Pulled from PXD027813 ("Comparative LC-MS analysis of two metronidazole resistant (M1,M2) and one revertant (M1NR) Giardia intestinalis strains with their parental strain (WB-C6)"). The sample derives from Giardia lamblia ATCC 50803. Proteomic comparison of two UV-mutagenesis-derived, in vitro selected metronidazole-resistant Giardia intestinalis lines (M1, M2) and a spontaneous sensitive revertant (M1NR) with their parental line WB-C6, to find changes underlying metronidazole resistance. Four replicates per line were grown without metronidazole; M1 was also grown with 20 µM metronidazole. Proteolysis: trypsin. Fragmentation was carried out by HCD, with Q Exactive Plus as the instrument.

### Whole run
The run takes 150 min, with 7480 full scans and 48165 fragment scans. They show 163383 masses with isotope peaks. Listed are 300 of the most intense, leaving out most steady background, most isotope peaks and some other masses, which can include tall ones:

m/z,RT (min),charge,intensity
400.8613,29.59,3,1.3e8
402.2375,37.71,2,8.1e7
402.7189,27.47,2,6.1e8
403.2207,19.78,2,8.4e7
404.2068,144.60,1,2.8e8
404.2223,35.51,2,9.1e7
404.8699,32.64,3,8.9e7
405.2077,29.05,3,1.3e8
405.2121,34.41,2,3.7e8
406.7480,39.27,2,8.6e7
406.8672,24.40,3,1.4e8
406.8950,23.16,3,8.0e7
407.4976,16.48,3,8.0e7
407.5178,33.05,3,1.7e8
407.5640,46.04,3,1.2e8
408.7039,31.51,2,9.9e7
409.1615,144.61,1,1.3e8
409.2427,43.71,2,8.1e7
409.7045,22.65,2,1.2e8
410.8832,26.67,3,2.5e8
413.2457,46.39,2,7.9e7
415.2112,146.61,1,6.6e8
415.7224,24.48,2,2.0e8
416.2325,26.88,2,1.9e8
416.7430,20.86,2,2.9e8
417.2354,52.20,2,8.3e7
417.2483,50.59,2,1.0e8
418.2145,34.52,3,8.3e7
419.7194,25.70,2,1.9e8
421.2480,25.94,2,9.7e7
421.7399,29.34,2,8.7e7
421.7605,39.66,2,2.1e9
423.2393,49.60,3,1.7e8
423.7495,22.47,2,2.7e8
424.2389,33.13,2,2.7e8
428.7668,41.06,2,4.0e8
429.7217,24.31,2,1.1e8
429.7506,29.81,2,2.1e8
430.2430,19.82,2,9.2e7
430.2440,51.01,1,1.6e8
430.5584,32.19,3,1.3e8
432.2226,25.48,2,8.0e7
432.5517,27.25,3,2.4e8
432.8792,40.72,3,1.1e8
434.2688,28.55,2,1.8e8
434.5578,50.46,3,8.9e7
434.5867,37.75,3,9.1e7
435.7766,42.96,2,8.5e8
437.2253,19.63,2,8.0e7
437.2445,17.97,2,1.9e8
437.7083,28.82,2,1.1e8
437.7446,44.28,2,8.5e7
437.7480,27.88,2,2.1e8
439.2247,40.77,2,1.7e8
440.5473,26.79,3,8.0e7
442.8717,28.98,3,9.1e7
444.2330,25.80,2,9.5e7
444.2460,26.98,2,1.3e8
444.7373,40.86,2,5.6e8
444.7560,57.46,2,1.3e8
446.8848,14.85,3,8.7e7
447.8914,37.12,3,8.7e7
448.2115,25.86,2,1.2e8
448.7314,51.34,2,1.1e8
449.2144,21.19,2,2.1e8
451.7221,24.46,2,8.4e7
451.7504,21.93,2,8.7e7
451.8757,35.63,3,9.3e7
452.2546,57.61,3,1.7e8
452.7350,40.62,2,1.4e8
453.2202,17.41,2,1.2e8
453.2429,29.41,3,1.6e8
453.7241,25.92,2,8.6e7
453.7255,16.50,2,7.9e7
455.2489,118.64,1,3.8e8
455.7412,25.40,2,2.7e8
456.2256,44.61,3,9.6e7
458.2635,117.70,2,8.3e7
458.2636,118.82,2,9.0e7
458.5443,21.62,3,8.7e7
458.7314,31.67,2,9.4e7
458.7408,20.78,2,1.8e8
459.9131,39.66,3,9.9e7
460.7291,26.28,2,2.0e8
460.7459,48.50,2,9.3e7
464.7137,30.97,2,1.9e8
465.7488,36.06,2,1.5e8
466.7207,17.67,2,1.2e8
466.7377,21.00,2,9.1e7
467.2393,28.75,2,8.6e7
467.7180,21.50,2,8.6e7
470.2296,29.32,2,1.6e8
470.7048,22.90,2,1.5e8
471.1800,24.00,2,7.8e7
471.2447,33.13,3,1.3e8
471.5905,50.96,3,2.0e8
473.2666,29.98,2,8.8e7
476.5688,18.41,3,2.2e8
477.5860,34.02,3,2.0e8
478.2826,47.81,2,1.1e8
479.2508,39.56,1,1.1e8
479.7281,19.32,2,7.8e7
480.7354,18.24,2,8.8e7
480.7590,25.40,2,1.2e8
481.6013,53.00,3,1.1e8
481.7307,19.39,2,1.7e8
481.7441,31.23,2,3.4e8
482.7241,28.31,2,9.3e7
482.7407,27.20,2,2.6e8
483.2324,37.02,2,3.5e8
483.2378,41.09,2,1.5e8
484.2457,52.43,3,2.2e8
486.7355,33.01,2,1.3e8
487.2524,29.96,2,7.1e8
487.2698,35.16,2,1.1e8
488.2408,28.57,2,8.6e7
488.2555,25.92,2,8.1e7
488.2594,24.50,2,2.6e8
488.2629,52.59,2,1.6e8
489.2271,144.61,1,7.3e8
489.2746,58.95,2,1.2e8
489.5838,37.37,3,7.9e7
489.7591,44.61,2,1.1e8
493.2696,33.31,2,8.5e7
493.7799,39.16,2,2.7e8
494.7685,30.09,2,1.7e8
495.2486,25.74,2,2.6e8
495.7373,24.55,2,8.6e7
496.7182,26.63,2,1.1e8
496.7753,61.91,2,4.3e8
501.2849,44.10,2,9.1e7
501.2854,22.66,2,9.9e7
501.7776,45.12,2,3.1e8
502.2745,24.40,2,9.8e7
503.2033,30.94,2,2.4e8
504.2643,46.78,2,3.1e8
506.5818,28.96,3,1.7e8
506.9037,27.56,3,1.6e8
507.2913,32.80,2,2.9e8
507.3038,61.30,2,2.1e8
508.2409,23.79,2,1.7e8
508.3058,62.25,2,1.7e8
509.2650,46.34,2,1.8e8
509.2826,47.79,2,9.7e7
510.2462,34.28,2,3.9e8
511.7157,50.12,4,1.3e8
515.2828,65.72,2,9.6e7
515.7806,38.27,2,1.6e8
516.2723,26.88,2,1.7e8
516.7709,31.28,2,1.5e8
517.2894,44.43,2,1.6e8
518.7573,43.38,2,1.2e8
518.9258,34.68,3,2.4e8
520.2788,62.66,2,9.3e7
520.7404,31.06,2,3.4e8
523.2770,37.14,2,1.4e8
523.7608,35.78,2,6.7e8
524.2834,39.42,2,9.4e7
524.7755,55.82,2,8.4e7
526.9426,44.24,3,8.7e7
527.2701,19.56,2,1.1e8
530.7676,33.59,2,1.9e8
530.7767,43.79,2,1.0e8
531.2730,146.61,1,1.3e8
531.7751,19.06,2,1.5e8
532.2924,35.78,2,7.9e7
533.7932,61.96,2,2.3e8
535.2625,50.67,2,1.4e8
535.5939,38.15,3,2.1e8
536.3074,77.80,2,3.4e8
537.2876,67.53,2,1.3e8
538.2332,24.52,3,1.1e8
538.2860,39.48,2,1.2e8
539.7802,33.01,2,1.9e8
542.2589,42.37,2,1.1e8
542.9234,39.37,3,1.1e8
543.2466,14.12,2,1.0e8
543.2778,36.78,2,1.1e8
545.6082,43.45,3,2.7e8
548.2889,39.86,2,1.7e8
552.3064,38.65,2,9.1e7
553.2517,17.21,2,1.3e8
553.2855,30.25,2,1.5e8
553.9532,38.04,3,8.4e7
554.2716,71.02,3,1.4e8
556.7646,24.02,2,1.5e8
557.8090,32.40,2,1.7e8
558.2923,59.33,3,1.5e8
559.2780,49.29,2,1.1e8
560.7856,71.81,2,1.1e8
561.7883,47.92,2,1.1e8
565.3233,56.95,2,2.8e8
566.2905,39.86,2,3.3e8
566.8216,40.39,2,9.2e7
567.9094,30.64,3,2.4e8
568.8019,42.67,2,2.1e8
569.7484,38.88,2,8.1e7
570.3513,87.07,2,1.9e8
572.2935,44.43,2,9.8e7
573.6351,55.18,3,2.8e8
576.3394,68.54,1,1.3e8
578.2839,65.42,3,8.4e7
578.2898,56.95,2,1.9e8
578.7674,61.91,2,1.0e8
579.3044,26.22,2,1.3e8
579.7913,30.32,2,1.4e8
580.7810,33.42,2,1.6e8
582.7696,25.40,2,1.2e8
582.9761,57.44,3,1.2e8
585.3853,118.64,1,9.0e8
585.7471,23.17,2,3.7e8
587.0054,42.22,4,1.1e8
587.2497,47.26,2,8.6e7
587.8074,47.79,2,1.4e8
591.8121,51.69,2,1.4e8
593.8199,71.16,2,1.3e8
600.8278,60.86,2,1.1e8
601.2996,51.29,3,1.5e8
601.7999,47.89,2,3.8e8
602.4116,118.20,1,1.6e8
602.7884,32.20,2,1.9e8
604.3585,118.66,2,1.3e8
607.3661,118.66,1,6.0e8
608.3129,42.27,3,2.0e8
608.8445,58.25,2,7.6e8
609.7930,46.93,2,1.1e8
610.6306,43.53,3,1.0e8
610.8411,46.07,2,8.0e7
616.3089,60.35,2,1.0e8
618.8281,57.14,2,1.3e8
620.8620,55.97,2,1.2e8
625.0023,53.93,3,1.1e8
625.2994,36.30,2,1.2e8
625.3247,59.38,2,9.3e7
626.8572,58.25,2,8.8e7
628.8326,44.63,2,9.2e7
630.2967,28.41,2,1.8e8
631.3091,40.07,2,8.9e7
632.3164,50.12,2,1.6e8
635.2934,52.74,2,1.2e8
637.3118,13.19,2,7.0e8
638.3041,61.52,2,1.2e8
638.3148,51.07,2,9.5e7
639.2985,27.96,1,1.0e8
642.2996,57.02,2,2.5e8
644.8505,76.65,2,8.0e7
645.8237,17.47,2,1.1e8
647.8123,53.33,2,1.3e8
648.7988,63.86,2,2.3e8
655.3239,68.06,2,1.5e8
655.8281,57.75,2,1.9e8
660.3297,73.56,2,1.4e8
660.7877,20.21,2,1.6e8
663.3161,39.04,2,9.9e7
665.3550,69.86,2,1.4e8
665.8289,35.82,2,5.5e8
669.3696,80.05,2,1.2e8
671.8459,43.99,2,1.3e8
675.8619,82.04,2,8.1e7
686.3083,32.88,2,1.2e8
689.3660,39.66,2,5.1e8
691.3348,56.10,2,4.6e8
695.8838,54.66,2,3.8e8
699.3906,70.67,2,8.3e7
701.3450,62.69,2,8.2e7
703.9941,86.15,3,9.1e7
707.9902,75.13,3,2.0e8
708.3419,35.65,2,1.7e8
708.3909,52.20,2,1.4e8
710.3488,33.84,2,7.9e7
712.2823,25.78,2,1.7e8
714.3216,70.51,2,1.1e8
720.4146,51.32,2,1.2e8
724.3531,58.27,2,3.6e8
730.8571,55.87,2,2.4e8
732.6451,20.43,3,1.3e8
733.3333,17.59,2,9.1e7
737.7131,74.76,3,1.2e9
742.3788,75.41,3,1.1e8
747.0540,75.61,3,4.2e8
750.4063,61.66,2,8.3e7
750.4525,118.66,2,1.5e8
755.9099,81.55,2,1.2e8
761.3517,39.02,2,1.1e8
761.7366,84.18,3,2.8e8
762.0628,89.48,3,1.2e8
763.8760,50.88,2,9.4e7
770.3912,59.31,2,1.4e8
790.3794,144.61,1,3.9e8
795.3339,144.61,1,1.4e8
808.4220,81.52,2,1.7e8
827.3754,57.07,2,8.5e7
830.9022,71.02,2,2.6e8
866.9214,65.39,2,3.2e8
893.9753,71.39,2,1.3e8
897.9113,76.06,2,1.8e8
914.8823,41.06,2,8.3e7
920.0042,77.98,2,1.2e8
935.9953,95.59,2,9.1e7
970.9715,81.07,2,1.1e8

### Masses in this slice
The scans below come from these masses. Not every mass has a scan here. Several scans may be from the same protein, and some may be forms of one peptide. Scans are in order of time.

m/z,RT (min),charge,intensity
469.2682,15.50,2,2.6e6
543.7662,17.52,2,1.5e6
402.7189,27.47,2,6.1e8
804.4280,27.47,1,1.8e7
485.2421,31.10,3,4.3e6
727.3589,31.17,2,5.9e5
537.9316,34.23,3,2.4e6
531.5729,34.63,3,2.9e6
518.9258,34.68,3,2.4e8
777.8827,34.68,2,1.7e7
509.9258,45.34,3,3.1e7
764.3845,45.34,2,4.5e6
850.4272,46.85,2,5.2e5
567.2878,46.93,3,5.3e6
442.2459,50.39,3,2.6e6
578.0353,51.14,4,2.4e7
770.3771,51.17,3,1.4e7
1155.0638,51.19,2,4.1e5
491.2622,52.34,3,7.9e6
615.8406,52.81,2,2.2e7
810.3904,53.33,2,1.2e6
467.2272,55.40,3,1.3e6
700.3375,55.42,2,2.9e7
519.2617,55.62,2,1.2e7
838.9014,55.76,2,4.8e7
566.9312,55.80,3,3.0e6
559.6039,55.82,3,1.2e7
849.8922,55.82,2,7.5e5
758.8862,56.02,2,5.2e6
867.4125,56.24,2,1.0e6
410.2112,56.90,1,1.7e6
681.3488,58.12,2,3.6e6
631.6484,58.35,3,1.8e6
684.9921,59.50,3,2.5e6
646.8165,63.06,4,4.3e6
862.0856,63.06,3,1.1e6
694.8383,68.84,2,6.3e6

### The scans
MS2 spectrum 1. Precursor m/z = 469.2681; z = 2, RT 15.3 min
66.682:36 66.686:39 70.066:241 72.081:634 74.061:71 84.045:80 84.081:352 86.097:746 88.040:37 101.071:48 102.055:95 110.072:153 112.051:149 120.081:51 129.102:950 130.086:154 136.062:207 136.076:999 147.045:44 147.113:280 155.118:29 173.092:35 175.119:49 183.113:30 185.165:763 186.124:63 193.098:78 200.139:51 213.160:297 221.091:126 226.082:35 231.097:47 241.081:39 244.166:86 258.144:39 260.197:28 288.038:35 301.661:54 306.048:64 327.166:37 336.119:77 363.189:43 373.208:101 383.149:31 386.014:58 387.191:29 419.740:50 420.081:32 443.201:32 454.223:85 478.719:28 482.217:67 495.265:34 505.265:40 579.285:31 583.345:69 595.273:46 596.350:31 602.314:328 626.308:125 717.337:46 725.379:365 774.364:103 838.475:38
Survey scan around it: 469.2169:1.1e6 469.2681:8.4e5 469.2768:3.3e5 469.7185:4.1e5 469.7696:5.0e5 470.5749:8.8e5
Ranking: {"VIVMNHPK": "99%"}
From: Elongation factor 1-alpha (TEF1, Q08046)
Annotated peaks:
ion	m/z
y1	147.11
y2	244.17
y4	495.27
y5	626.31
y6	725.38
y6++	363.19
y7	838.48
y7++	419.74
b2	213.16
y1-H2O	129.10
y1-NH3	130.09
a2	185.17
internal MNH	383.15
internal VMNH	482.22
imm. P	70.07
imm. V	72.08
imm. K-NH3	84.08
imm. L/I	86.10
imm. H	110.07

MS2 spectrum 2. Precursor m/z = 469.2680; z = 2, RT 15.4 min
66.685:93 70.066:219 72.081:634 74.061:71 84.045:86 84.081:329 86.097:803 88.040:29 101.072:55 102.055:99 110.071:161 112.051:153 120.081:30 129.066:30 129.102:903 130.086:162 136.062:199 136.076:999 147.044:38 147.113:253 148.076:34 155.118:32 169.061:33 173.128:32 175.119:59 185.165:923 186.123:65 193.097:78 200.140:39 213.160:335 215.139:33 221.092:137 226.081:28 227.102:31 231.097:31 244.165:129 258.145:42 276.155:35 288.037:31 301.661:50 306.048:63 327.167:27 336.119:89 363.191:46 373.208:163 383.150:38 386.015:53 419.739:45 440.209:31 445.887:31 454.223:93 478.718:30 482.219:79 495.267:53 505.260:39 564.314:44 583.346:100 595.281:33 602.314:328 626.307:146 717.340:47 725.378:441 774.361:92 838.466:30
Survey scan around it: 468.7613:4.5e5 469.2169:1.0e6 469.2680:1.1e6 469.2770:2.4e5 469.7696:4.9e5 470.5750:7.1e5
The same precursor as scan 1 and at about the same time. Shared peaks include scan 1's b2, y1, y2, y4, y5, y6, y6++ and y7.
Ranking: {"VIVMNHPK": "99%"}
From: Elongation factor 1-alpha (TEF1, Q08046)
Annotated peaks:
ion	m/z
y1	147.11
y2	244.17
y4	495.27
y5	626.31
y6	725.38
y6++	363.19
y7	838.47
b2	213.16
y1-H2O	129.10
y1-NH3	130.09
a2	185.17
internal MNH	383.15
internal VMNH	482.22
imm. P	70.07
imm. V	72.08
imm. K-NH3	84.08
imm. L/I	86.10
imm. H	110.07

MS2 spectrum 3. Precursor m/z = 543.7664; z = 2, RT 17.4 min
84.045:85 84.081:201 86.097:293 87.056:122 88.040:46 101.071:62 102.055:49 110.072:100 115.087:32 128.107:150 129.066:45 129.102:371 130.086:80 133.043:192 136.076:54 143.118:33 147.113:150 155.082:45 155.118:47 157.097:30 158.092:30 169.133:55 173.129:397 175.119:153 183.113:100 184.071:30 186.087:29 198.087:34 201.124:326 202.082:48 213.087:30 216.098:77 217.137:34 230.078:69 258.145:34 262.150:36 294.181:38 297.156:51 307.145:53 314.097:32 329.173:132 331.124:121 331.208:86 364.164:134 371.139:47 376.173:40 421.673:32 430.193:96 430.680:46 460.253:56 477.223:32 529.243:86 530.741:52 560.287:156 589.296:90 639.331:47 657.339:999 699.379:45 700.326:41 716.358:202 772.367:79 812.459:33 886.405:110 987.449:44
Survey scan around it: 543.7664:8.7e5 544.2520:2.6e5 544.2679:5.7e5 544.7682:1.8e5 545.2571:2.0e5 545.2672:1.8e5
Ranking: {"VTNDPPVGC[Carbamidomethyl]K": "99%"}
From: Elongation factor 1-alpha (TEF1, Q08046)
Annotated peaks:
ion	m/z
y1	147.11
y2	307.15
y3	364.16
y5	560.29
y6	657.34
y6++	329.17
y7	772.37
y8	886.41
y9	987.45
b2	201.12
b4	430.19
y1-H2O	129.10
y1-NH3	130.09
b2-H2O	183.11
b3-H2O	297.16
a2	173.13
internal VG	157.10
internal TN-H2O	198.09
internal ND-CO	202.08
internal DP	213.09
internal TN	216.10
internal ND	230.08
internal PPV	294.18
internal TND	331.12
imm. K-NH3	84.08
imm. N	87.06
imm. D	88.04
imm. C(cam)	133.04

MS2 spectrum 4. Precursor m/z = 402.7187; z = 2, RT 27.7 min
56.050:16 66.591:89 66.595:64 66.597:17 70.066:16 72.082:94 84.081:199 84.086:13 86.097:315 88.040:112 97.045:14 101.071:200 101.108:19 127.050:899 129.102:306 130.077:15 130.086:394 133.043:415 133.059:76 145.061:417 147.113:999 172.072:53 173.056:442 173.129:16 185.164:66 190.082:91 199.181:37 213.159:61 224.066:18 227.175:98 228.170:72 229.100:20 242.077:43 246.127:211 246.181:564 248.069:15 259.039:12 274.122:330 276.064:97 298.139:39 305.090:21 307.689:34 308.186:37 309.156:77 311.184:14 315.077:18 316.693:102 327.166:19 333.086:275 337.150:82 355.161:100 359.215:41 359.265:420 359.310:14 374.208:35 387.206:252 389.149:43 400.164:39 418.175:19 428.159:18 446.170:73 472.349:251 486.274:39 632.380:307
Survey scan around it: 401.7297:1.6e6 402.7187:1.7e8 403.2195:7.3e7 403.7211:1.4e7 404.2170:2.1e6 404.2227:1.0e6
Ranking: {"GDC[Carbamidomethyl]IIVK": "99%"}
From: Elongation factor 1-alpha (TEF1, Q08046)
Annotated peaks:
ion	m/z
y1	147.11
y2	246.18
y3	359.27
y4	472.35
y5	632.38
y5++	316.69
y6++	374.21
b2	173.06
b3	333.09
b4	446.17
y1-H2O	129.10
y1-NH3	130.09
y2-H2O	228.17
b3-H2O	315.08
b4-H2O	428.16
a2	145.06
a3	305.09
a4	418.18
internal IV-CO	185.16
internal II-CO	199.18
internal IV	213.16
internal II	227.18
internal C[Carbamidomethyl]I-CO	246.13
internal DC[Carbamidomethyl]-CO	248.07
internal C[Carbamidomethyl]I	274.12
internal DC[Carbamidomethyl]	276.06
internal C[Carbamidomethyl]II	387.21
internal DC[Carbamidomethyl]I	389.15
internal C[Carbamidomethyl]IIV	486.27
imm. V	72.08
imm. K-NH3	84.08
imm. L/I	86.10
imm. D	88.04
imm. K	101.11
imm. C(cam)	133.04

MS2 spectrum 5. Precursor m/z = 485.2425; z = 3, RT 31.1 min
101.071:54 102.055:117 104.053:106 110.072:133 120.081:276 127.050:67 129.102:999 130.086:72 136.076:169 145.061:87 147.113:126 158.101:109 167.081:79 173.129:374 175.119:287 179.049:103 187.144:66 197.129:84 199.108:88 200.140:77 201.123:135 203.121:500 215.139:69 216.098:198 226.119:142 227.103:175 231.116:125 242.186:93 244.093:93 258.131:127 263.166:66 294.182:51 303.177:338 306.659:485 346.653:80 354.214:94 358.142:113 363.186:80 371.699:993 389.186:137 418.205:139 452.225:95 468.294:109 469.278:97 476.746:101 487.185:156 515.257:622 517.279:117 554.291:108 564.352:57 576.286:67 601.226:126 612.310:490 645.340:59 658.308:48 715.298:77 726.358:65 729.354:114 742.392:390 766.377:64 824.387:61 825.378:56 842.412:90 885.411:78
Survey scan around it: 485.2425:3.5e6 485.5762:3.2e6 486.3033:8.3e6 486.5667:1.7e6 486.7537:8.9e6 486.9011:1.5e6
Ranking: {"LKPEMENPPDAGR": "99%"}
From: Elongation factor 1-alpha (TEF1, Q08046)
Annotated peaks:
ion	m/z
y1	175.12
y3	303.18
y4	418.21
y5	515.26
y5++	258.13
y6	612.31
y6++	306.66
y7	726.36
b2	242.19
b7	842.41
b7-NH3	825.38
internal DAG	244.09
internal PEM	358.14
internal PEME	487.19
internal PEMEN	601.23
imm. E	102.06
imm. M	104.05

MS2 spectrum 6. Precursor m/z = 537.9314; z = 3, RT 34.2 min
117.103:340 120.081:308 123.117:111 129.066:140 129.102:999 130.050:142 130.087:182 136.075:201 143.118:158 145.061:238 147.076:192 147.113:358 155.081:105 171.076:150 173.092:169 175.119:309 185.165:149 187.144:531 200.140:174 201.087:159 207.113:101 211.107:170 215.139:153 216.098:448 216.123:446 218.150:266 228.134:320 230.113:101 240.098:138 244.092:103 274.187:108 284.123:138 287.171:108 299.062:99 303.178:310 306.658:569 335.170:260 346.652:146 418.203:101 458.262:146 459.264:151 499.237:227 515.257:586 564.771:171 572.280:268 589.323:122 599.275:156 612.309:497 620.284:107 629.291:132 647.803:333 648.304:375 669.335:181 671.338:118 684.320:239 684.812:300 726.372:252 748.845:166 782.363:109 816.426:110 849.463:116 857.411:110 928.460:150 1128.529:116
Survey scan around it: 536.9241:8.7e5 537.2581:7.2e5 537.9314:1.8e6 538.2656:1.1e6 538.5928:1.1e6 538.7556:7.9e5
Ranking: {"TLKPEME[Carbamidomethyl]NPPDAGR": "15%", "TLKPEM[Carbamidomethyl]ENPPDAGR": "10%", "TLKPE[Carbamidomethyl]MENPPDAGR": "10%"}
From: Elongation factor 1-alpha (TEF1, Q08046), if the peptide is right
Annotated peaks (first sequence):
ion	m/z
y1	175.12
y3	303.18
y4	418.20
y5	515.26
y6	612.31
y6++	306.66
b2	215.14
a2	187.14
internal DAG	244.09
internal PDA	284.12

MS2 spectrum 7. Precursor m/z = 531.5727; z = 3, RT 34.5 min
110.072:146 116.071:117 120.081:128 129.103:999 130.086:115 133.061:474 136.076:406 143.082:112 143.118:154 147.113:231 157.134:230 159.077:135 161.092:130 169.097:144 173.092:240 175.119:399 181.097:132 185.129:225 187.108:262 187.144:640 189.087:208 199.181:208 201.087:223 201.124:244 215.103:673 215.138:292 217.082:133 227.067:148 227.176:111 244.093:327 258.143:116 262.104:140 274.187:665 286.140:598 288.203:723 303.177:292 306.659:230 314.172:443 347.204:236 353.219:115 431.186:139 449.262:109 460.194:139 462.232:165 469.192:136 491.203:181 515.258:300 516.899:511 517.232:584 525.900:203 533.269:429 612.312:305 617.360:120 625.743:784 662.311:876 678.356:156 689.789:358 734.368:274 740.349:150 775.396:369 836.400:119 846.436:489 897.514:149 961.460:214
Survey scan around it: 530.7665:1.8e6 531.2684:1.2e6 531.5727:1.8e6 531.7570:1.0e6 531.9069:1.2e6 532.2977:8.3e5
Ranking: {"TLKPEMENPPDAGR with a calcium ion in place of two protons (+37.947 Da); the site is not settled": "40%"}
From: Elongation factor 1-alpha (TEF1, Q08046), if the peptide is right
Annotated peaks:
ion	m/z
y1	175.12
y3	303.18
y5	515.26
y6	612.31
y6++	306.66
y11++	625.74
y12++	689.79
y12+++	460.19
b2	215.14
b8++	491.20
a2	187.14
p-NH3+++	525.90
internal DAG	244.09

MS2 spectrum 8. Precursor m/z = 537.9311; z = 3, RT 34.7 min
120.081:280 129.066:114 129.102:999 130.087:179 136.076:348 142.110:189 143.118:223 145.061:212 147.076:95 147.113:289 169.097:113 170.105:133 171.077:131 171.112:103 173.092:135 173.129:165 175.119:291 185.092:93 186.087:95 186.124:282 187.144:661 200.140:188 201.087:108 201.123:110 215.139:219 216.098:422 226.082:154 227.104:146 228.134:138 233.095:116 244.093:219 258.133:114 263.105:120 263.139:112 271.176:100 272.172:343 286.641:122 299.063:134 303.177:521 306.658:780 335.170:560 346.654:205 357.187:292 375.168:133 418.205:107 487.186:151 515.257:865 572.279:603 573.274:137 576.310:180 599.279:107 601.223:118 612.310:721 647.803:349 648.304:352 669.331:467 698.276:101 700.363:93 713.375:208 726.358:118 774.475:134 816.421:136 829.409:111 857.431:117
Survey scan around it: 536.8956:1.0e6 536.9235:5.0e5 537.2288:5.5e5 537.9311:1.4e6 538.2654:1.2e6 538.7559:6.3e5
Ranking: unknown

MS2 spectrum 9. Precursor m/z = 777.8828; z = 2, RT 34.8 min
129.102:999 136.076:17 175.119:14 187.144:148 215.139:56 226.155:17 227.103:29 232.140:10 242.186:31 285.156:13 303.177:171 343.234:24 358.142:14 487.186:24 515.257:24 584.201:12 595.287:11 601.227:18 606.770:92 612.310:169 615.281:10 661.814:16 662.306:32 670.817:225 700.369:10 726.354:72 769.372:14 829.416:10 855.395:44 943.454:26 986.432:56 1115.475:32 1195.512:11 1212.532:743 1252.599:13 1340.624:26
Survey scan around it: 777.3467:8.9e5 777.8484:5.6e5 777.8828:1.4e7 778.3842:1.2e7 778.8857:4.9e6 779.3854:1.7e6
Against scan 5, the neutral mass is about 101.05 Da heavier. Recurring here: scan 5's y1, y3, y5, y6 and y7. Shifted by that mass: that scan's b2 to 343.23 (b3 here), b7 to 943.45 (b8 here).
Ranking: {"TLKPEMENPPDAGR": "99%"}
From: Elongation factor 1-alpha (TEF1, Q08046)
Annotated peaks:
ion	m/z
y1	175.12
y2	232.14
y3	303.18
y5	515.26
y6	612.31
y7	726.35
y8	855.40
y9	986.43
y10	1115.48
y11	1212.53
y11++	606.77
y12	1340.62
y12++	670.82
b2	215.14
b3	343.23
b6	700.37
b7	829.42
b8	943.45
b11	1252.60
y6-NH3	595.29
y11-NH3	1195.51
y12-H2O++	661.81
a2	187.14
p-NH3++	769.37
internal KP	226.16
internal PE	227.10
internal LK	242.19
internal PEM	358.14
internal PEME	487.19
internal PEMEN	601.23

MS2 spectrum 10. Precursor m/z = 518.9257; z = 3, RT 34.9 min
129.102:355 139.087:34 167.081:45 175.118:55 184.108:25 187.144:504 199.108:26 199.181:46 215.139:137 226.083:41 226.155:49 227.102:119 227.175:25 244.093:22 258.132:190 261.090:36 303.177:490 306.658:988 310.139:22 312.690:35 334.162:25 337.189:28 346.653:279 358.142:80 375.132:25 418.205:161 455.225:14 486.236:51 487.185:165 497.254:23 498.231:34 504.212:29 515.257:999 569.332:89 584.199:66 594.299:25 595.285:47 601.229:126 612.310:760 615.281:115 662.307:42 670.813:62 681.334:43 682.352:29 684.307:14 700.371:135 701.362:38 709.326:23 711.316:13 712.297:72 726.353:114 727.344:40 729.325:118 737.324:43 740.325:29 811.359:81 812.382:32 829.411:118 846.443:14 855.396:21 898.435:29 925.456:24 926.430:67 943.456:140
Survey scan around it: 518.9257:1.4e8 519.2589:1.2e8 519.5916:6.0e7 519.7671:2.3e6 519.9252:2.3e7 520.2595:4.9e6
Same neutral mass as scan 9, in a different charge state and at about the same time. The peaks in common include that scan's b8, y1, y3, y5, y6, y7, y8 and y12++.
Ranking: {"TLKPEMENPPDAGR": "99%"}
From: Elongation factor 1-alpha (TEF1, Q08046)
Annotated peaks:
ion	m/z
y1	175.12
y3	303.18
y4	418.21
y5	515.26
y5++	258.13
y6	612.31
y6++	306.66
y7	726.35
y8	855.40
y12++	670.81
b2	215.14
b5	569.33
b6	700.37
b7	829.41
b8	943.46
y5-NH3	498.23
y6-H2O	594.30
y6-NH3	595.29
y7-NH3	709.33
b7-NH3	812.38
b8-NH3	926.43
a2	187.14
internal PE-CO	199.11
internal EN-H2O	226.08
internal KP	226.16
internal PE	227.10
internal EN	244.09
internal EM	261.09
internal PPD	310.14
internal PEM	358.14
internal MEN	375.13
internal KPEM	486.24
internal PEME	487.19
internal PEMEN	601.23

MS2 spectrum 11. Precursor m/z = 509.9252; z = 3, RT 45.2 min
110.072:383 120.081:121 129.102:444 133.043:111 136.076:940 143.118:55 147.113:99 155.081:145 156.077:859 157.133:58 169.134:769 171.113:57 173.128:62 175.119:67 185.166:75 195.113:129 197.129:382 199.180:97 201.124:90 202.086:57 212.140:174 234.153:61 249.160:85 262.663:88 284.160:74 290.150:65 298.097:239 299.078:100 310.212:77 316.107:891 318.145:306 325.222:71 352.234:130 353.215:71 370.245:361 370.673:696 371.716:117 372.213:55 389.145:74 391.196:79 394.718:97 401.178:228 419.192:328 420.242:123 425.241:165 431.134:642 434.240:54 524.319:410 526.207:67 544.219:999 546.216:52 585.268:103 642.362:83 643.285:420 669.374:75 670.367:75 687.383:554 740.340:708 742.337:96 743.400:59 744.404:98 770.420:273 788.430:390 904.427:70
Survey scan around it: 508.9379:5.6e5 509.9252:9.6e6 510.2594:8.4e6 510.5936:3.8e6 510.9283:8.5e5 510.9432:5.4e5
Ranking: {"KIQPGYTPVIDC[Carbamidomethyl]H": "99%"}
From: Elongation factor 1-alpha (TEF1, Q08046)
Annotated peaks:
ion	m/z
y1	156.08
y2	316.11
y3	431.13
y4	544.22
y5	643.29
y6	740.34
y6++	370.67
b3	370.25
b4++	234.15
b5	524.32
b5++	262.66
b6	687.38
b7	788.43
b7++	394.72
y2-H2O	298.10
y4-H2O	526.21
b3-H2O	352.23
b3-NH3	353.22
b6-H2O	669.37
b7-H2O	770.42
b8-H2O++	434.24
internal PG	155.08
internal PV-CO	169.13
internal PV	197.13
internal PVI	310.21
internal PGY	318.15
internal PGYT	419.19
internal PVID	425.24
internal PVIDC[Carbamidomethyl]	585.27
imm. H	110.07
imm. C(cam)	133.04
imm. Y	136.08

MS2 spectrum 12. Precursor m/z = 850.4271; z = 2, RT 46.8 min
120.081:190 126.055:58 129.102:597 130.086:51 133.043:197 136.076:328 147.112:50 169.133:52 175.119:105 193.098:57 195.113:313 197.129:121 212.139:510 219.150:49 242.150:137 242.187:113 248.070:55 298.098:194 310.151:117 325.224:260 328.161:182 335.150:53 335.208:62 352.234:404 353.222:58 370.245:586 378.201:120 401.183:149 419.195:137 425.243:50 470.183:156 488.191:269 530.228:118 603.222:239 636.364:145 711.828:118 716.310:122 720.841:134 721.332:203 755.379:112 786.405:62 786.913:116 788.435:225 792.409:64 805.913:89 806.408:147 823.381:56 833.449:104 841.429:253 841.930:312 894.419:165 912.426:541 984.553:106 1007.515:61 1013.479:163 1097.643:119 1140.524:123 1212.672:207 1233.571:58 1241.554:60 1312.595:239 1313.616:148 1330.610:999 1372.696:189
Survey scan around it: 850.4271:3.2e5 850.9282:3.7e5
Relative to scan 11, this peptide measures about 172.09 Da heavier. Recurring here: that scan's b3 and b7. Moved by the same mass: scan 11's y1 to 328.16 (y3 here), y2 to 488.19 (y4 here), y3 to 603.22 (y5 here), y4 to 716.31 (y6 here), y6 to 912.43 (y8 here).
Ranking: {"KIQPGYTPVIDC[Carbamidomethyl]HTA": "99%"}
From: Elongation factor 1-alpha (TEF1, Q08046)
Annotated peaks:
ion	m/z
y3	328.16
y4	488.19
y5	603.22
y6	716.31
y8	912.43
y9	1013.48
y11	1233.57
y12	1330.61
b2	242.19
b3	370.25
b7	788.44
b9	984.55
b10	1097.64
b11	1212.67
b12	1372.70
b13++	755.38
b14++	805.91
y3-H2O	310.15
y4-H2O	470.18
y8-H2O	894.42
y12-H2O	1312.60
y13-H2O++	720.84
y13-NH3++	721.33
b3-H2O	352.23
b3-NH3	353.22
p-H2O++	841.43
p-NH3++	841.93
internal PV-CO	169.13
internal PV	197.13
internal IQ	242.15
internal C[Carbamidomethyl]H	298.10
internal PGYT	419.20
internal PVID	425.24
imm. C(cam)	133.04
imm. Y	136.08
b14++ 13C	806.41

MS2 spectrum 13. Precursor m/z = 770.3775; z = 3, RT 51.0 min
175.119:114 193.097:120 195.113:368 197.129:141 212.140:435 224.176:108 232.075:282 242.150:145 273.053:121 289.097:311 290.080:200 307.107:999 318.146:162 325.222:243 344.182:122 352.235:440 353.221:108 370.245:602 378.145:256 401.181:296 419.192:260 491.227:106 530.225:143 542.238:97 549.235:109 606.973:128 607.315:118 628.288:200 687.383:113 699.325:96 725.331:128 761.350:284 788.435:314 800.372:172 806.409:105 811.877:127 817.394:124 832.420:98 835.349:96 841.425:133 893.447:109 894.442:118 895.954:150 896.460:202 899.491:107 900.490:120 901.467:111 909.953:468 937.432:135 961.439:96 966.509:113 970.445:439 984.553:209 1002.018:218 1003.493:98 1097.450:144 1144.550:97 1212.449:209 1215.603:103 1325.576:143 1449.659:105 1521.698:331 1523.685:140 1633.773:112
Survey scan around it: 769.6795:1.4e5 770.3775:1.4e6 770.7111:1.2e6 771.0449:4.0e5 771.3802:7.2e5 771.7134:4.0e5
Relative to scan 12, this peptide measures about 609.27 Da heavier. The peaks in common include scan 12's b3, b7 and b9. Moved by the same mass: that scan's y3 to 937.43 (y8 here), y6 to 1325.58 (y11 here), y8 to 1521.70 (y13 here).
Ranking: {"KIQPGYTPVIDC[Carbamidomethyl]HTAHIAC[Carbamidomethyl]Q": "99%"}
From: Elongation factor 1-alpha (TEF1, Q08046)
Annotated peaks:
ion	m/z
y2	307.11
y3	378.15
y4	491.23
y5	628.29
y6	699.33
y7	800.37
y8	937.43
y9++	549.24
y11	1325.58
y13	1521.70
y13++	761.35
y14++	811.88
y17++	970.45
b3	370.25
b6	687.38
b7	788.44
b9	984.55
b15++	841.43
b16++	909.95
b18++	1002.02
y2-H2O	289.10
y2-NH3	290.08
y17-H2O++	961.44
b2-H2O	224.18
b3-H2O	352.24
b3-NH3	353.22
b15-H2O++	832.42
internal PV	197.13
internal AC[Carbamidomethyl]	232.08
internal IQ	242.15
internal PGY	318.15
internal PGYT	419.19

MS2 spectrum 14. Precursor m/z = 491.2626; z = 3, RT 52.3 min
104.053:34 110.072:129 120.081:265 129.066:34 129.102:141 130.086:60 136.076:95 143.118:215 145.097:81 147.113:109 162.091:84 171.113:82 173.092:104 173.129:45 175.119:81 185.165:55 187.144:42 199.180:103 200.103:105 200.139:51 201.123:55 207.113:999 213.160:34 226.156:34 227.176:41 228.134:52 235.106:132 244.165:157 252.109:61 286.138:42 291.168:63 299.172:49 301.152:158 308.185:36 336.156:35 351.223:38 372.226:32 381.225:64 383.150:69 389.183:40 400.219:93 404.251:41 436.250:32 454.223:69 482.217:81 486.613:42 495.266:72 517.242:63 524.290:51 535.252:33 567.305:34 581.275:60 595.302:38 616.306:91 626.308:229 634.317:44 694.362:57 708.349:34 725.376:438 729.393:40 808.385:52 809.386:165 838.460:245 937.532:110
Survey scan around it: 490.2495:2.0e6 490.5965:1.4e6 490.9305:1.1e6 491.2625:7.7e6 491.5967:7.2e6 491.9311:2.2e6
Relative to scan 1, the neutral mass is about 534.24 Da heavier. Shared peaks include scan 1's y1, y2, y4, y5, y6 and y7.
Ranking: {"SFTAQVIVMNHPK": "99%"}
From: Elongation factor 1-alpha (TEF1, Q08046)
Annotated peaks:
ion	m/z
y1	147.11
y2	244.17
y3	381.23
y4	495.27
y5	626.31
y6	725.38
y7	838.46
y8	937.53
b2	235.11
b3	336.16
b5	535.25
b6	634.32
y1-H2O	129.10
y1-NH3	130.09
y2-H2O	226.16
y6-NH3	708.35
b4-H2O	389.18
b5-H2O	517.24
b6-H2O	616.31
b7-H2O	729.39
a2	207.11
internal TA-CO	145.10
internal TA	173.09
internal VI-CO	185.17
internal AQ	200.10
internal QV-CO	200.14
internal VI	213.16
internal QV	228.13
internal NH	252.11
internal AQV	299.17
internal TAQ	301.15
internal MNH	383.15
internal TAQV	400.22
internal VMNH	482.22
imm. M	104.05
imm. H	110.07
imm. F	120.08

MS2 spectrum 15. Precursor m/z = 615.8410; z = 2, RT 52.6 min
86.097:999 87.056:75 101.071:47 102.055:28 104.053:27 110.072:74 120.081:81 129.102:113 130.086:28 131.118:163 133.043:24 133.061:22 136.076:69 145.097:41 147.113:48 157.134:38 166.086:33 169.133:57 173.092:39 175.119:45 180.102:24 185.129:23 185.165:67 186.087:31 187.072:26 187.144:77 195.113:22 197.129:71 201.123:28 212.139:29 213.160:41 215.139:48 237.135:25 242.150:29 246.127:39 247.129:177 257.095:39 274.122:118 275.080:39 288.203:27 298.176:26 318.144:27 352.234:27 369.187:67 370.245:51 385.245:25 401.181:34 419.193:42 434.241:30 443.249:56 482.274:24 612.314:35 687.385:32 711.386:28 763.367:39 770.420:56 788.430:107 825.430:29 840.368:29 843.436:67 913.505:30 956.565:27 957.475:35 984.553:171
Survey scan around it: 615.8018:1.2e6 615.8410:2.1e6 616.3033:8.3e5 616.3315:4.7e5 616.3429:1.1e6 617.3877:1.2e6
Relative to scan 11, this peptide measures about 297.09 Da lighter. Shared peaks include that scan's b3, b6 and b7. Shifted by that mass: that scan's y4 to 247.13 (y2 here), y6 to 443.25 (y4 here).
Ranking: {"KIQPGYTPVID": "55%"}
From: Elongation factor 1-alpha (TEF1, Q08046), if the peptide is right
Annotated peaks:
ion	m/z
y2	247.13
y4	443.25
b3	370.25
b6	687.39
b7	788.43
b9	984.55
b3-H2O	352.23
b7-H2O	770.42
b8-H2O++	434.24
internal PV-CO	169.13
internal VI-CO	185.17
internal PV	197.13
internal VI	213.16
internal IQ	242.15
internal TPV	298.18
internal PGY	318.14
internal PGYT	419.19
imm. L/I	86.10
imm. Q	101.07
imm. Y	136.08

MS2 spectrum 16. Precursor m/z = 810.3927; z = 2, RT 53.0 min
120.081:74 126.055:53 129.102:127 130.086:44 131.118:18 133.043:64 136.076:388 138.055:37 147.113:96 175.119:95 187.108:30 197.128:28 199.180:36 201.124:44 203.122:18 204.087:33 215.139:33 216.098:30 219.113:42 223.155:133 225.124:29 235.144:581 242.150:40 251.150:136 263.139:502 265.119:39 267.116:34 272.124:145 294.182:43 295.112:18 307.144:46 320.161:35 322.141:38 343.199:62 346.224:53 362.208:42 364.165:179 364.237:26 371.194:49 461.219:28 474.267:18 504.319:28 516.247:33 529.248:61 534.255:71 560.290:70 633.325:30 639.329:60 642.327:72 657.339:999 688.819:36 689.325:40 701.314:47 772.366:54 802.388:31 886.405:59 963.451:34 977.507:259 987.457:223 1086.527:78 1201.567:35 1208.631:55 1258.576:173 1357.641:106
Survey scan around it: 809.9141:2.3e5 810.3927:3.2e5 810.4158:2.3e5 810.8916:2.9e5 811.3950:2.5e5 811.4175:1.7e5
Relative to scan 3, this peptide measures about 533.25 Da heavier. The peaks in common include scan 3's y1, y2, y3, y5, y6, y7, y8 and y9. Moved by the same mass: that scan's b4 to 963.45 (b9 here).
Ranking: {"YVVGDVTNDPPVGC[Carbamidomethyl]K": "99%"}
From: Elongation factor 1-alpha (TEF1, Q08046)
Annotated peaks:
ion	m/z
y1	147.11
y2	307.14
y3	364.17
y5	560.29
y6	657.34
y7	772.37
y8	886.41
y9	987.46
y10	1086.53
y12	1258.58
y13	1357.64
b2	263.14
b3	362.21
b5	534.26
b6	633.33
b9	963.45
y1-H2O	129.10
y1-NH3	130.09
b5-H2O	516.25
a2	235.14
internal PV	197.13
internal VT	201.12
internal TN	216.10
internal VGD	272.12
internal PPV	294.18
internal VVGD	371.19
imm. C(cam)	133.04
imm. Y	136.08

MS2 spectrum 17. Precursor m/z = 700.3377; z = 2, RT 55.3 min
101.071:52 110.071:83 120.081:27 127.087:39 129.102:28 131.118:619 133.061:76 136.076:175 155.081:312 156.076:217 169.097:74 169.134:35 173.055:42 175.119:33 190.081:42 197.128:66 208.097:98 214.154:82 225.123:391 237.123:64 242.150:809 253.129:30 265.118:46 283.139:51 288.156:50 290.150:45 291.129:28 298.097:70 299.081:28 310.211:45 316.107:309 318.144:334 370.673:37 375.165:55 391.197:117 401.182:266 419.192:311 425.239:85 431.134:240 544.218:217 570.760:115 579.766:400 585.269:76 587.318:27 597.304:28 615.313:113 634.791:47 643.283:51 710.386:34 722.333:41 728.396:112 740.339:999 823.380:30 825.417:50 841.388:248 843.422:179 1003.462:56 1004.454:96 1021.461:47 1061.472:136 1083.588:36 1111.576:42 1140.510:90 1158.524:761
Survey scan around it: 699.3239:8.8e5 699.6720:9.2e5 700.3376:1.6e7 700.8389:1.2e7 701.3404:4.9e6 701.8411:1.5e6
Against scan 11, the neutral mass is about 128.09 Da lighter. Shared peaks include that scan's y1, y2, y3, y4, y5, y6 and y6++. Shifted by that mass: that scan's b3 to 242.15 (b2 here).
Ranking: {"IQPGYTPVIDC[Carbamidomethyl]H": "99%"}
From: Elongation factor 1-alpha (TEF1, Q08046)
Annotated peaks:
ion	m/z
y1	156.08
y2	316.11
y3	431.13
y4	544.22
y5	643.28
y6	740.34
y6++	370.67
y7	841.39
y8	1004.45
y9	1061.47
y10	1158.52
y10++	579.77
b2	242.15
y2-H2O	298.10
y6-H2O	722.33
y7-H2O	823.38
y10-H2O	1140.51
y10-H2O++	570.76
y11-H2O++	634.79
b2-NH3	225.12
a2	214.15
internal PG-CO	127.09
internal PG	155.08
internal PV-CO	169.13
internal PV	197.13
internal YT-CO	237.12
internal YT	265.12
internal QPG	283.14
internal PVI	310.21
internal PGY	318.14
internal PGYT	419.19
internal PVID	425.24
internal PVIDC[Carbamidomethyl]	585.27
internal PGYTPV	615.31
imm. Q	101.07
imm. H	110.07
imm. Y	136.08

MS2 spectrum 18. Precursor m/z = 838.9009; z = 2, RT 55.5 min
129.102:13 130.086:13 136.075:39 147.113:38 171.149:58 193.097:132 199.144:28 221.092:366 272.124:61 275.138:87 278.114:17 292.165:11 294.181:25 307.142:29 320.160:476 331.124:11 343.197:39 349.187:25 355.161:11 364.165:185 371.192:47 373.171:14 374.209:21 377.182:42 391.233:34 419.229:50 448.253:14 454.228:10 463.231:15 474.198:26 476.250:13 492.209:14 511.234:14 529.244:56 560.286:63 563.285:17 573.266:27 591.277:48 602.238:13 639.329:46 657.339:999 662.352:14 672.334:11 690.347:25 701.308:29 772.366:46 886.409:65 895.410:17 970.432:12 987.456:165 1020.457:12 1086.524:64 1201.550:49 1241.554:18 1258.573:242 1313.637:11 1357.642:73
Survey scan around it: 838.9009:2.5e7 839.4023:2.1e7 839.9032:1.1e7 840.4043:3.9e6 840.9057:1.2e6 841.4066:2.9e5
Relative to scan 16, the neutral mass is about 57.02 Da heavier. Recurring here: scan 16's y5, y6, y7, y8, y9, y10, y12 and y13. Shifted by that mass: scan 16's b2 to 320.16 (b3 here), b3 to 419.23 (b4 here), b5 to 591.28 (b6 here), b6 to 690.35 (b7 here), b9 to 1020.46 (b10 here).
Ranking: {"GYVVGDVTNDPPVGC[Carbamidomethyl]K": "99%"}
From: Elongation factor 1-alpha (TEF1, Q08046)
Annotated peaks:
ion	m/z
y1	147.11
y2	307.14
y3	364.17
y4	463.23
y5	560.29
y6	657.34
y7	772.37
y8	886.41
y9	987.46
y10	1086.52
y11	1201.55
y12	1258.57
y13	1357.64
b2	221.09
b3	320.16
b4	419.23
b5	476.25
b6	591.28
b7	690.35
b10	1020.46
b13	1313.64
y1-H2O	129.10
y1-NH3	130.09
y9-NH3	970.43
y12-NH3	1241.55
b6-H2O	573.27
b7-H2O	672.33
a2	193.10
a3	292.17
a4	391.23
a5	448.25
a6	563.29
a7	662.35
internal VV-CO	171.15
internal VV	199.14
internal VGD	272.12
internal PPV	294.18
internal TND	331.12
internal VVGD	371.19
internal GDVT	373.17
internal PPVGC[Carbamidomethyl]	511.23
imm. Y	136.08

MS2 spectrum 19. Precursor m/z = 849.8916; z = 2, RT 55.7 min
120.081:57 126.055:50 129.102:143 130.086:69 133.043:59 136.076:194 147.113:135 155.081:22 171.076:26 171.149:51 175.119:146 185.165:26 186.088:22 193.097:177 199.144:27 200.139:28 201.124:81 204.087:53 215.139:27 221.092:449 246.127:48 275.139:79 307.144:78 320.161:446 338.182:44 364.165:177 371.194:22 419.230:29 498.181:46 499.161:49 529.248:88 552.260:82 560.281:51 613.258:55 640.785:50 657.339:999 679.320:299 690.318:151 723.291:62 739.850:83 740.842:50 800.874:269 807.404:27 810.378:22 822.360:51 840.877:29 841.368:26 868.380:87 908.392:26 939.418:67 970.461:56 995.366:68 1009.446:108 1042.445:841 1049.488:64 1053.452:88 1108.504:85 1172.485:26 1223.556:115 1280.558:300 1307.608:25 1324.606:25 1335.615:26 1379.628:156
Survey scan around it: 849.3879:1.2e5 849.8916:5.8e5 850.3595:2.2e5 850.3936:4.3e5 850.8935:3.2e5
Against scan 18, this peptide measures about 21.98 Da heavier. Shared peaks include that scan's b2, b3, b4, y1, y2, y3, y5 and y6. Moved by the same mass: that scan's b10 to 1042.45, b13 to 1335.62, y8 to 908.39, y9 to 1009.45, y10 to 1108.50.
Ranking: {"GYVVGDVTNDPPVGC[Carbamidomethyl]K, carrying a sodium ion in place of a proton (+21.982 Da) at an undetermined site": "90%"}
From: Elongation factor 1-alpha (TEF1, Q08046)
Annotated peaks:
ion	m/z
y1	147.11
y2	307.14
y3	364.17
y5	560.28
y6	657.34
y8	908.39
y9	1009.45
y10	1108.50
y12	1280.56
y12++	640.79
y13	1379.63
y13++	690.32
y14++	739.85
b2	221.09
b3	320.16
b4	419.23
b10	1042.45
b13	1335.62
y1-H2O	129.10
y1-NH3	130.09
a2	193.10
internal VV-CO	171.15
internal VV	199.14
internal VT	201.12
internal VVGD	371.19
imm. C(cam)	133.04
imm. Y	136.08

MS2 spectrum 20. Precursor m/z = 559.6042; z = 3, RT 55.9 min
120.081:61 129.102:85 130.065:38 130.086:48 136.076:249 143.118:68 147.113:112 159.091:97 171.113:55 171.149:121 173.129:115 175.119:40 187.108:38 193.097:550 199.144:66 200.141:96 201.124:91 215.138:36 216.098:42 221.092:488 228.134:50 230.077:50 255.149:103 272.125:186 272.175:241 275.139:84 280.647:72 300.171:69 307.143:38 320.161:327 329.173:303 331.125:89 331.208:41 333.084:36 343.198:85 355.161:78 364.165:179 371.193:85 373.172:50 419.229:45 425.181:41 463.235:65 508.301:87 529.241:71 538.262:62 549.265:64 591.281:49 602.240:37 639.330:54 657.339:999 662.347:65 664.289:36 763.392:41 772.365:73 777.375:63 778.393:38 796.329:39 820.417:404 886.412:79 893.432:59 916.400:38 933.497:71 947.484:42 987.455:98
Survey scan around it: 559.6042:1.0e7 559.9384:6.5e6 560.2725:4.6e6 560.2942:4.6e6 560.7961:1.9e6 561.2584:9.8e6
The same neutral mass as scan 18, at another charge and at about the same time. Recurring here: that scan's y1, y2, y3, y4, y6, y7, y8 and y9.
Ranking: {"GYVVGDVTNDPPVGC[Carbamidomethyl]K": "99%"}
From: Elongation factor 1-alpha (TEF1, Q08046)
Annotated peaks:
ion	m/z
y1	147.11
y2	307.14
y3	364.17
y4	463.24
y5++	280.65
y6	657.34
y6++	329.17
y7	772.37
y8	886.41
y9	987.46
b2	221.09
b3	320.16
b4	419.23
b6	591.28
y1-H2O	129.10
y1-NH3	130.09
a2	193.10
internal VV-CO	171.15
internal VT-CO	173.13
internal VV	199.14
internal VT	201.12
internal TN	216.10
internal ND	230.08
internal VGD	272.13
internal TND	331.13
internal VVGD	371.19
internal GDVT	373.17
imm. Y	136.08

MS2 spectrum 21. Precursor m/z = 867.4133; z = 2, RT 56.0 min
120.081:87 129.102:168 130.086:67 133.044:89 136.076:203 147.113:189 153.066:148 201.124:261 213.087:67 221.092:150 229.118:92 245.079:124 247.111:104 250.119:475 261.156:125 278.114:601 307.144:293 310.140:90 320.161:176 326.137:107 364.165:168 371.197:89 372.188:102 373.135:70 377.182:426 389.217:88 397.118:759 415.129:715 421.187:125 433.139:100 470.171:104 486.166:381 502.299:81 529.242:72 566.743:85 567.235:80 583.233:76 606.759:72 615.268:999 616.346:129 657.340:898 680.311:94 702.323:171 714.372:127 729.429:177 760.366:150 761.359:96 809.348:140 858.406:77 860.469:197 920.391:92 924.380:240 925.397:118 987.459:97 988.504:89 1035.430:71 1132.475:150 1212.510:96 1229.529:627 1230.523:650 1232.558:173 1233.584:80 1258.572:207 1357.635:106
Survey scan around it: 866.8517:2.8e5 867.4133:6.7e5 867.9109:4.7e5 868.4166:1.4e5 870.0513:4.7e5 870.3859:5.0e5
Ranking: unknown

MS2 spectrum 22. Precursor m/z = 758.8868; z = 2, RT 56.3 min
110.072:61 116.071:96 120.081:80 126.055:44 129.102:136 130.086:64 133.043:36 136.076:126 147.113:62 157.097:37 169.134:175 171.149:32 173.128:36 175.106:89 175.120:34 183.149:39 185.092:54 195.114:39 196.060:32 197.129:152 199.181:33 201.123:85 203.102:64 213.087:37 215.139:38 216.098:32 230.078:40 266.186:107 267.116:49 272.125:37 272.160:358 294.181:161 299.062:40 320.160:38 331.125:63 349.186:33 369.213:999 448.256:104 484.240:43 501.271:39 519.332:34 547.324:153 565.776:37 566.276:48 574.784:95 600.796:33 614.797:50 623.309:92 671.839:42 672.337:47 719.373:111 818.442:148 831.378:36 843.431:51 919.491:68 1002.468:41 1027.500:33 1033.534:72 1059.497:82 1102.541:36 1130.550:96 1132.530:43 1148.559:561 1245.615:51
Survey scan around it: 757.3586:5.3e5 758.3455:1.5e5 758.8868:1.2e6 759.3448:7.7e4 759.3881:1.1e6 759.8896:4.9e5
Ranking: {"KGYVVGDVTNDPPVG": "99%"}
From: Elongation factor 1-alpha (TEF1, Q08046)
Annotated peaks:
ion	m/z
y2	175.11
y3	272.16
y4	369.21
y5	484.24
b3	349.19
b4	448.26
b5	547.32
b7	719.37
b8	818.44
b9	919.49
b10	1033.53
b11	1148.56
b11++	574.78
b12	1245.62
b12++	623.31
b13++	671.84
y2-H2O	157.10
b11-H2O	1130.55
b11-H2O++	565.78
b11-NH3++	566.28
b12-NH3++	614.80
a5	519.33
internal PV-CO	169.13
internal VT-CO	173.13
internal DP-CO	185.09
internal PP	195.11
internal PV	197.13
internal VT	201.12
internal DP	213.09
internal TN	216.10
internal ND	230.08
internal VGD	272.13
internal PPV	294.18
internal GYV	320.16
internal TND	331.13
imm. Y	136.08
b13++ 13C	672.34

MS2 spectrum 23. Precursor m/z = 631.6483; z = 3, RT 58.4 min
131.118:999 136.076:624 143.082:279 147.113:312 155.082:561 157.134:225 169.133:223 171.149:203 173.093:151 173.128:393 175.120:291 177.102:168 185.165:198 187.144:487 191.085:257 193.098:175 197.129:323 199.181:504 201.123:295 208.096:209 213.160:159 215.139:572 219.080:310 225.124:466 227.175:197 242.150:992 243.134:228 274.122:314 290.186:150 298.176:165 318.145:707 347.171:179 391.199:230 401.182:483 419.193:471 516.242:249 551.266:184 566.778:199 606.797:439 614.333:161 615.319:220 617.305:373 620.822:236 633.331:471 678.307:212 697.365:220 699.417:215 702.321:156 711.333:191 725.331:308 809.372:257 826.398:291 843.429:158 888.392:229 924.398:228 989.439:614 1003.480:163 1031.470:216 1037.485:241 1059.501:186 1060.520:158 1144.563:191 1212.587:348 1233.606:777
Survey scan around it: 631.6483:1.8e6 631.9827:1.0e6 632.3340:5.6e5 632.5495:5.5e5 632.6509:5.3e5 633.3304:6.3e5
Compared with scan 17, this peptide measures about 493.26 Da heavier. Recurring here: scan 17's b2. Shifted by that mass, divided by the ion's charge: scan 17's y2 to 809.37 (y7 here), y3 to 924.40 (y8 here), y4 to 1037.49 (y9 here), y6 to 1233.61 (y11 here), y6++ to 617.31 (y11++ here).
Ranking: {"IQPGYTPVIDC[Carbamidomethyl]HTAHIA": "90%"}
From: Elongation factor 1-alpha (TEF1, Q08046)
Annotated peaks:
ion	m/z
y7	809.37
y8	924.40
y9	1037.49
y11	1233.61
y11++	617.31
y15++	826.40
y15+++	551.27
b2	242.15
b2-NH3	225.12
internal TPV	298.18
internal PGY	318.15
internal PGYT	419.19
internal PGYTP	516.24
imm. Y	136.08

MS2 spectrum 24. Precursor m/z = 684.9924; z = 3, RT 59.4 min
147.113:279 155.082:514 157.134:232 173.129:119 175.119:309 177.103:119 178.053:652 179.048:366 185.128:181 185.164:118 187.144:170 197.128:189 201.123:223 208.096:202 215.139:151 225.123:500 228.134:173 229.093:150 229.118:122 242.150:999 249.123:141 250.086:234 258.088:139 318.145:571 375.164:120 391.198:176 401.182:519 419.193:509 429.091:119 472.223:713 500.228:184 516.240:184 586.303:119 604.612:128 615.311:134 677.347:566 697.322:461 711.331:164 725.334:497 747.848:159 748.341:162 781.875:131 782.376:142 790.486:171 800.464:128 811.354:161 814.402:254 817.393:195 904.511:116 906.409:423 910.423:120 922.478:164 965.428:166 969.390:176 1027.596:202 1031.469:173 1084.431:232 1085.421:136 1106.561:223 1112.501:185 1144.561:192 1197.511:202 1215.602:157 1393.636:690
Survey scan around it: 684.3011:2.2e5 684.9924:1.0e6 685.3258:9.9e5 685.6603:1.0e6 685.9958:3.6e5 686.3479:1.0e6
Against scan 23, the neutral mass is about 160.03 Da heavier. The peaks in common include scan 23's b2. Moved by the same mass, divided by the ion's charge: scan 23's y8 to 1084.43 (y9 here), y9 to 1197.51 (y10 here), y11 to 1393.64 (y12 here), y11++ to 697.32 (y12++ here), y15++ to 906.41 (y16++ here).
Ranking: {"IQPGYTPVIDC[Carbamidomethyl]HTAHIAC[Carbamidomethyl]": "99%"}
From: Elongation factor 1-alpha (TEF1, Q08046)
Annotated peaks:
ion	m/z
y1	179.05
y2	250.09
y4	500.23
y9	1084.43
y10	1197.51
y12	1393.64
y12++	697.32
y13++	747.85
y16++	906.41
y16+++	604.61
b2	242.15
b2-NH3	225.12
internal PGY	318.15
internal PGYT	419.19
internal PGYTPV	615.31

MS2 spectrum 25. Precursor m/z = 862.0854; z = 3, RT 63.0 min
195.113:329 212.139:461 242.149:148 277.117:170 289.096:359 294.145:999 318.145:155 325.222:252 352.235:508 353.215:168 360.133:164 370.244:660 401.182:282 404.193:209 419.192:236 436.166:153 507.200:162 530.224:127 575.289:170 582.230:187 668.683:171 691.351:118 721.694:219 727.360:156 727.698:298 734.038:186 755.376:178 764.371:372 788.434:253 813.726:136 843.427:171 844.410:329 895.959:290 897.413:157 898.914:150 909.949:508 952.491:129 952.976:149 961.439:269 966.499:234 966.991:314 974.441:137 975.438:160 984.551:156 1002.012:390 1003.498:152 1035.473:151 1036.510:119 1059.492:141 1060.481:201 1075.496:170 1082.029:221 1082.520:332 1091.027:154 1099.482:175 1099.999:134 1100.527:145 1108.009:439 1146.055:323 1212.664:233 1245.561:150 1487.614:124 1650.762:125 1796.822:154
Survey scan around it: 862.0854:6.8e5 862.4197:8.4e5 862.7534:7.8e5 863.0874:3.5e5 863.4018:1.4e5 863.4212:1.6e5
Relative to scan 13, the neutral mass is about 275.12 Da heavier. Shared peaks include scan 13's b3, b7, b9, b16++ and b18++. Shifted by that mass, divided by the ion's charge: that scan's y2 to 582.23 (y4 here), y6 to 974.44 (y8 here), y7 to 1075.50 (y9 here), y13 to 1796.82 (y15 here), y13++ to 898.91 (y15++ here).
Ranking: {"KIQPGYTPVIDC[Carbamidomethyl]HTAHIAC[Carbamidomethyl]QFQ": "99%"}
From: Elongation factor 1-alpha (TEF1, Q08046)
Annotated peaks:
ion	m/z
y2	294.15
y4	582.23
y8	974.44
y9	1075.50
y12	1487.61
y15	1796.82
y15++	898.91
y18++	1059.49
y19++	1108.01
b3	370.24
b7	788.43
b9	984.55
b11	1212.66
b13++	755.38
b16++	909.95
b17++	966.50
b18++	1002.01
b19++	1082.03
b20++	1146.06
y2-NH3	277.12
y3-H2O	404.19
y19-NH3++	1099.48
b3-H2O	352.24
b3-NH3	353.22
internal IQ	242.15
internal C[Carbamidomethyl]Q	289.10
internal PGY	318.15
internal AC[Carbamidomethyl]Q	360.13
internal PGYT	419.19
internal C[Carbamidomethyl]QF	436.17
internal AC[Carbamidomethyl]QF	507.20
y8 13C	975.44

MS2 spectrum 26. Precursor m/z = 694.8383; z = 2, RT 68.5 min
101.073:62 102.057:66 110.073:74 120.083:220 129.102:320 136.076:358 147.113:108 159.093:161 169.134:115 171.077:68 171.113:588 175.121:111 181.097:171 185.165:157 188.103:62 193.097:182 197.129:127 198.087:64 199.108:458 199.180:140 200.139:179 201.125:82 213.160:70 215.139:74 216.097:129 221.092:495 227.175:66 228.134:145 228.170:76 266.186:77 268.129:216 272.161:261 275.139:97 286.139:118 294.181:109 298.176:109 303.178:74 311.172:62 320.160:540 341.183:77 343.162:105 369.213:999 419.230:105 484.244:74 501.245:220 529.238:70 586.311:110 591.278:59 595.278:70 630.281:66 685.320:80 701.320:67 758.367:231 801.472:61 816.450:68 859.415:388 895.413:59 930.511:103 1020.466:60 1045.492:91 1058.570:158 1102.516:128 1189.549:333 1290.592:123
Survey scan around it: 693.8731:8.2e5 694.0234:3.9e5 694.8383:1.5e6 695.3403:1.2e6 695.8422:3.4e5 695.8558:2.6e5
Against scan 22, the neutral mass is about 128.10 Da lighter. Shared peaks include scan 22's y3, y4 and y5. Moved by the same mass: that scan's b3 to 221.09 (b2 here), b4 to 320.16 (b3 here), b5 to 419.23 (b4 here), b7 to 591.28 (b6 here), b11 to 1020.47 (b10 here).
Ranking: {"GYVVGDVTNDPPVG": "99%"}
From: Elongation factor 1-alpha (TEF1, Q08046)
Annotated peaks:
ion	m/z
y3	272.16
y4	369.21
y5	484.24
b2	221.09
b3	320.16
b4	419.23
b6	591.28
b10	1020.47
y9-H2O	895.41
a2	193.10
internal PPV	294.18
imm. Y	136.08

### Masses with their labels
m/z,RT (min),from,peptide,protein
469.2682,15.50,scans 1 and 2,VIVMNHPK,TEF1
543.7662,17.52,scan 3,VTNDPPVGC[Carbamidomethyl]K,TEF1
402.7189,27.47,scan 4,GDC[Carbamidomethyl]IIVK,TEF1
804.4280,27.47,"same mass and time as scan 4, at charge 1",GDC[Carbamidomethyl]IIVK,TEF1
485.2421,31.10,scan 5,LKPEMENPPDAGR,TEF1
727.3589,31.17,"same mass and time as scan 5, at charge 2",LKPEMENPPDAGR,TEF1
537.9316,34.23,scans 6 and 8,TLKPEME[Carbamidomethyl]NPPDAGR (only a guess),"TEF1, if the peptide is right"
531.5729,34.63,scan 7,"TLKPEMENPPDAGR, carrying a calcium ion in place of two protons (+37.947 Da) at an undetermined site (only a guess)","TEF1, if the peptide is right"
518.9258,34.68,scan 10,TLKPEMENPPDAGR,TEF1
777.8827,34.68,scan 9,TLKPEMENPPDAGR,TEF1
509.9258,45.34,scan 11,KIQPGYTPVIDC[Carbamidomethyl]H,TEF1
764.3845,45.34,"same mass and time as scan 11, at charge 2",KIQPGYTPVIDC[Carbamidomethyl]H,TEF1
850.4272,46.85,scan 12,KIQPGYTPVIDC[Carbamidomethyl]HTA,TEF1
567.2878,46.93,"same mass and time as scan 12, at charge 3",KIQPGYTPVIDC[Carbamidomethyl]HTA,TEF1
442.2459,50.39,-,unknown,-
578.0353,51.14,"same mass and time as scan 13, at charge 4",KIQPGYTPVIDC[Carbamidomethyl]HTAHIAC[Carbamidomethyl]Q,TEF1
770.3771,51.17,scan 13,KIQPGYTPVIDC[Carbamidomethyl]HTAHIAC[Carbamidomethyl]Q,TEF1
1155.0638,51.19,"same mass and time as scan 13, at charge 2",KIQPGYTPVIDC[Carbamidomethyl]HTAHIAC[Carbamidomethyl]Q,TEF1
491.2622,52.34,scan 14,SFTAQVIVMNHPK,TEF1
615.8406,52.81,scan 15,KIQPGYTPVID (uncertain),"TEF1, if the peptide is right"
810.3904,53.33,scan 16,YVVGDVTNDPPVGC[Carbamidomethyl]K,TEF1
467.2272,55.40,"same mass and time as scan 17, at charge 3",IQPGYTPVIDC[Carbamidomethyl]H,TEF1
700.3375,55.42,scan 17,IQPGYTPVIDC[Carbamidomethyl]H,TEF1
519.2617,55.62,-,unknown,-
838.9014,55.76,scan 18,GYVVGDVTNDPPVGC[Carbamidomethyl]K,TEF1
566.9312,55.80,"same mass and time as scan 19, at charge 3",GYVVGDVTNDPPVGC[Carbamidomethyl]K with a sodium ion in place of a proton (+21.982 Da) (unlocalised),TEF1
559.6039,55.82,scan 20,GYVVGDVTNDPPVGC[Carbamidomethyl]K,TEF1
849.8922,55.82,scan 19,"GYVVGDVTNDPPVGC[Carbamidomethyl]K plus a sodium ion in place of a proton (+21.982 Da), site not determined",TEF1
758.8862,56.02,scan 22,KGYVVGDVTNDPPVG,TEF1
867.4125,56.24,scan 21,unknown,-
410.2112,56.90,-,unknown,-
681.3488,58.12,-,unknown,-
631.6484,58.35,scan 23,IQPGYTPVIDC[Carbamidomethyl]HTAHIA,TEF1
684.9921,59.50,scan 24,IQPGYTPVIDC[Carbamidomethyl]HTAHIAC[Carbamidomethyl],TEF1
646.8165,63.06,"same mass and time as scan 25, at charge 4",KIQPGYTPVIDC[Carbamidomethyl]HTAHIAC[Carbamidomethyl]QFQ,TEF1
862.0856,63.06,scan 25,KIQPGYTPVIDC[Carbamidomethyl]HTAHIAC[Carbamidomethyl]QFQ,TEF1
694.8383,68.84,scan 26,GYVVGDVTNDPPVG,TEF1

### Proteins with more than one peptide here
- Scans 1, 2, 3, 4, 5, 9, 10, 11, 12, 13, 14, 16, 17, 18, 19, 20, 22, 23, 24, 25 and 26: 17 peptides of Elongation factor 1-alpha (TEF1, Q08046). These scans cover residues 291-342 and 352-372 of its 396 residues. Scans 6, 7 and 15 may belong here too.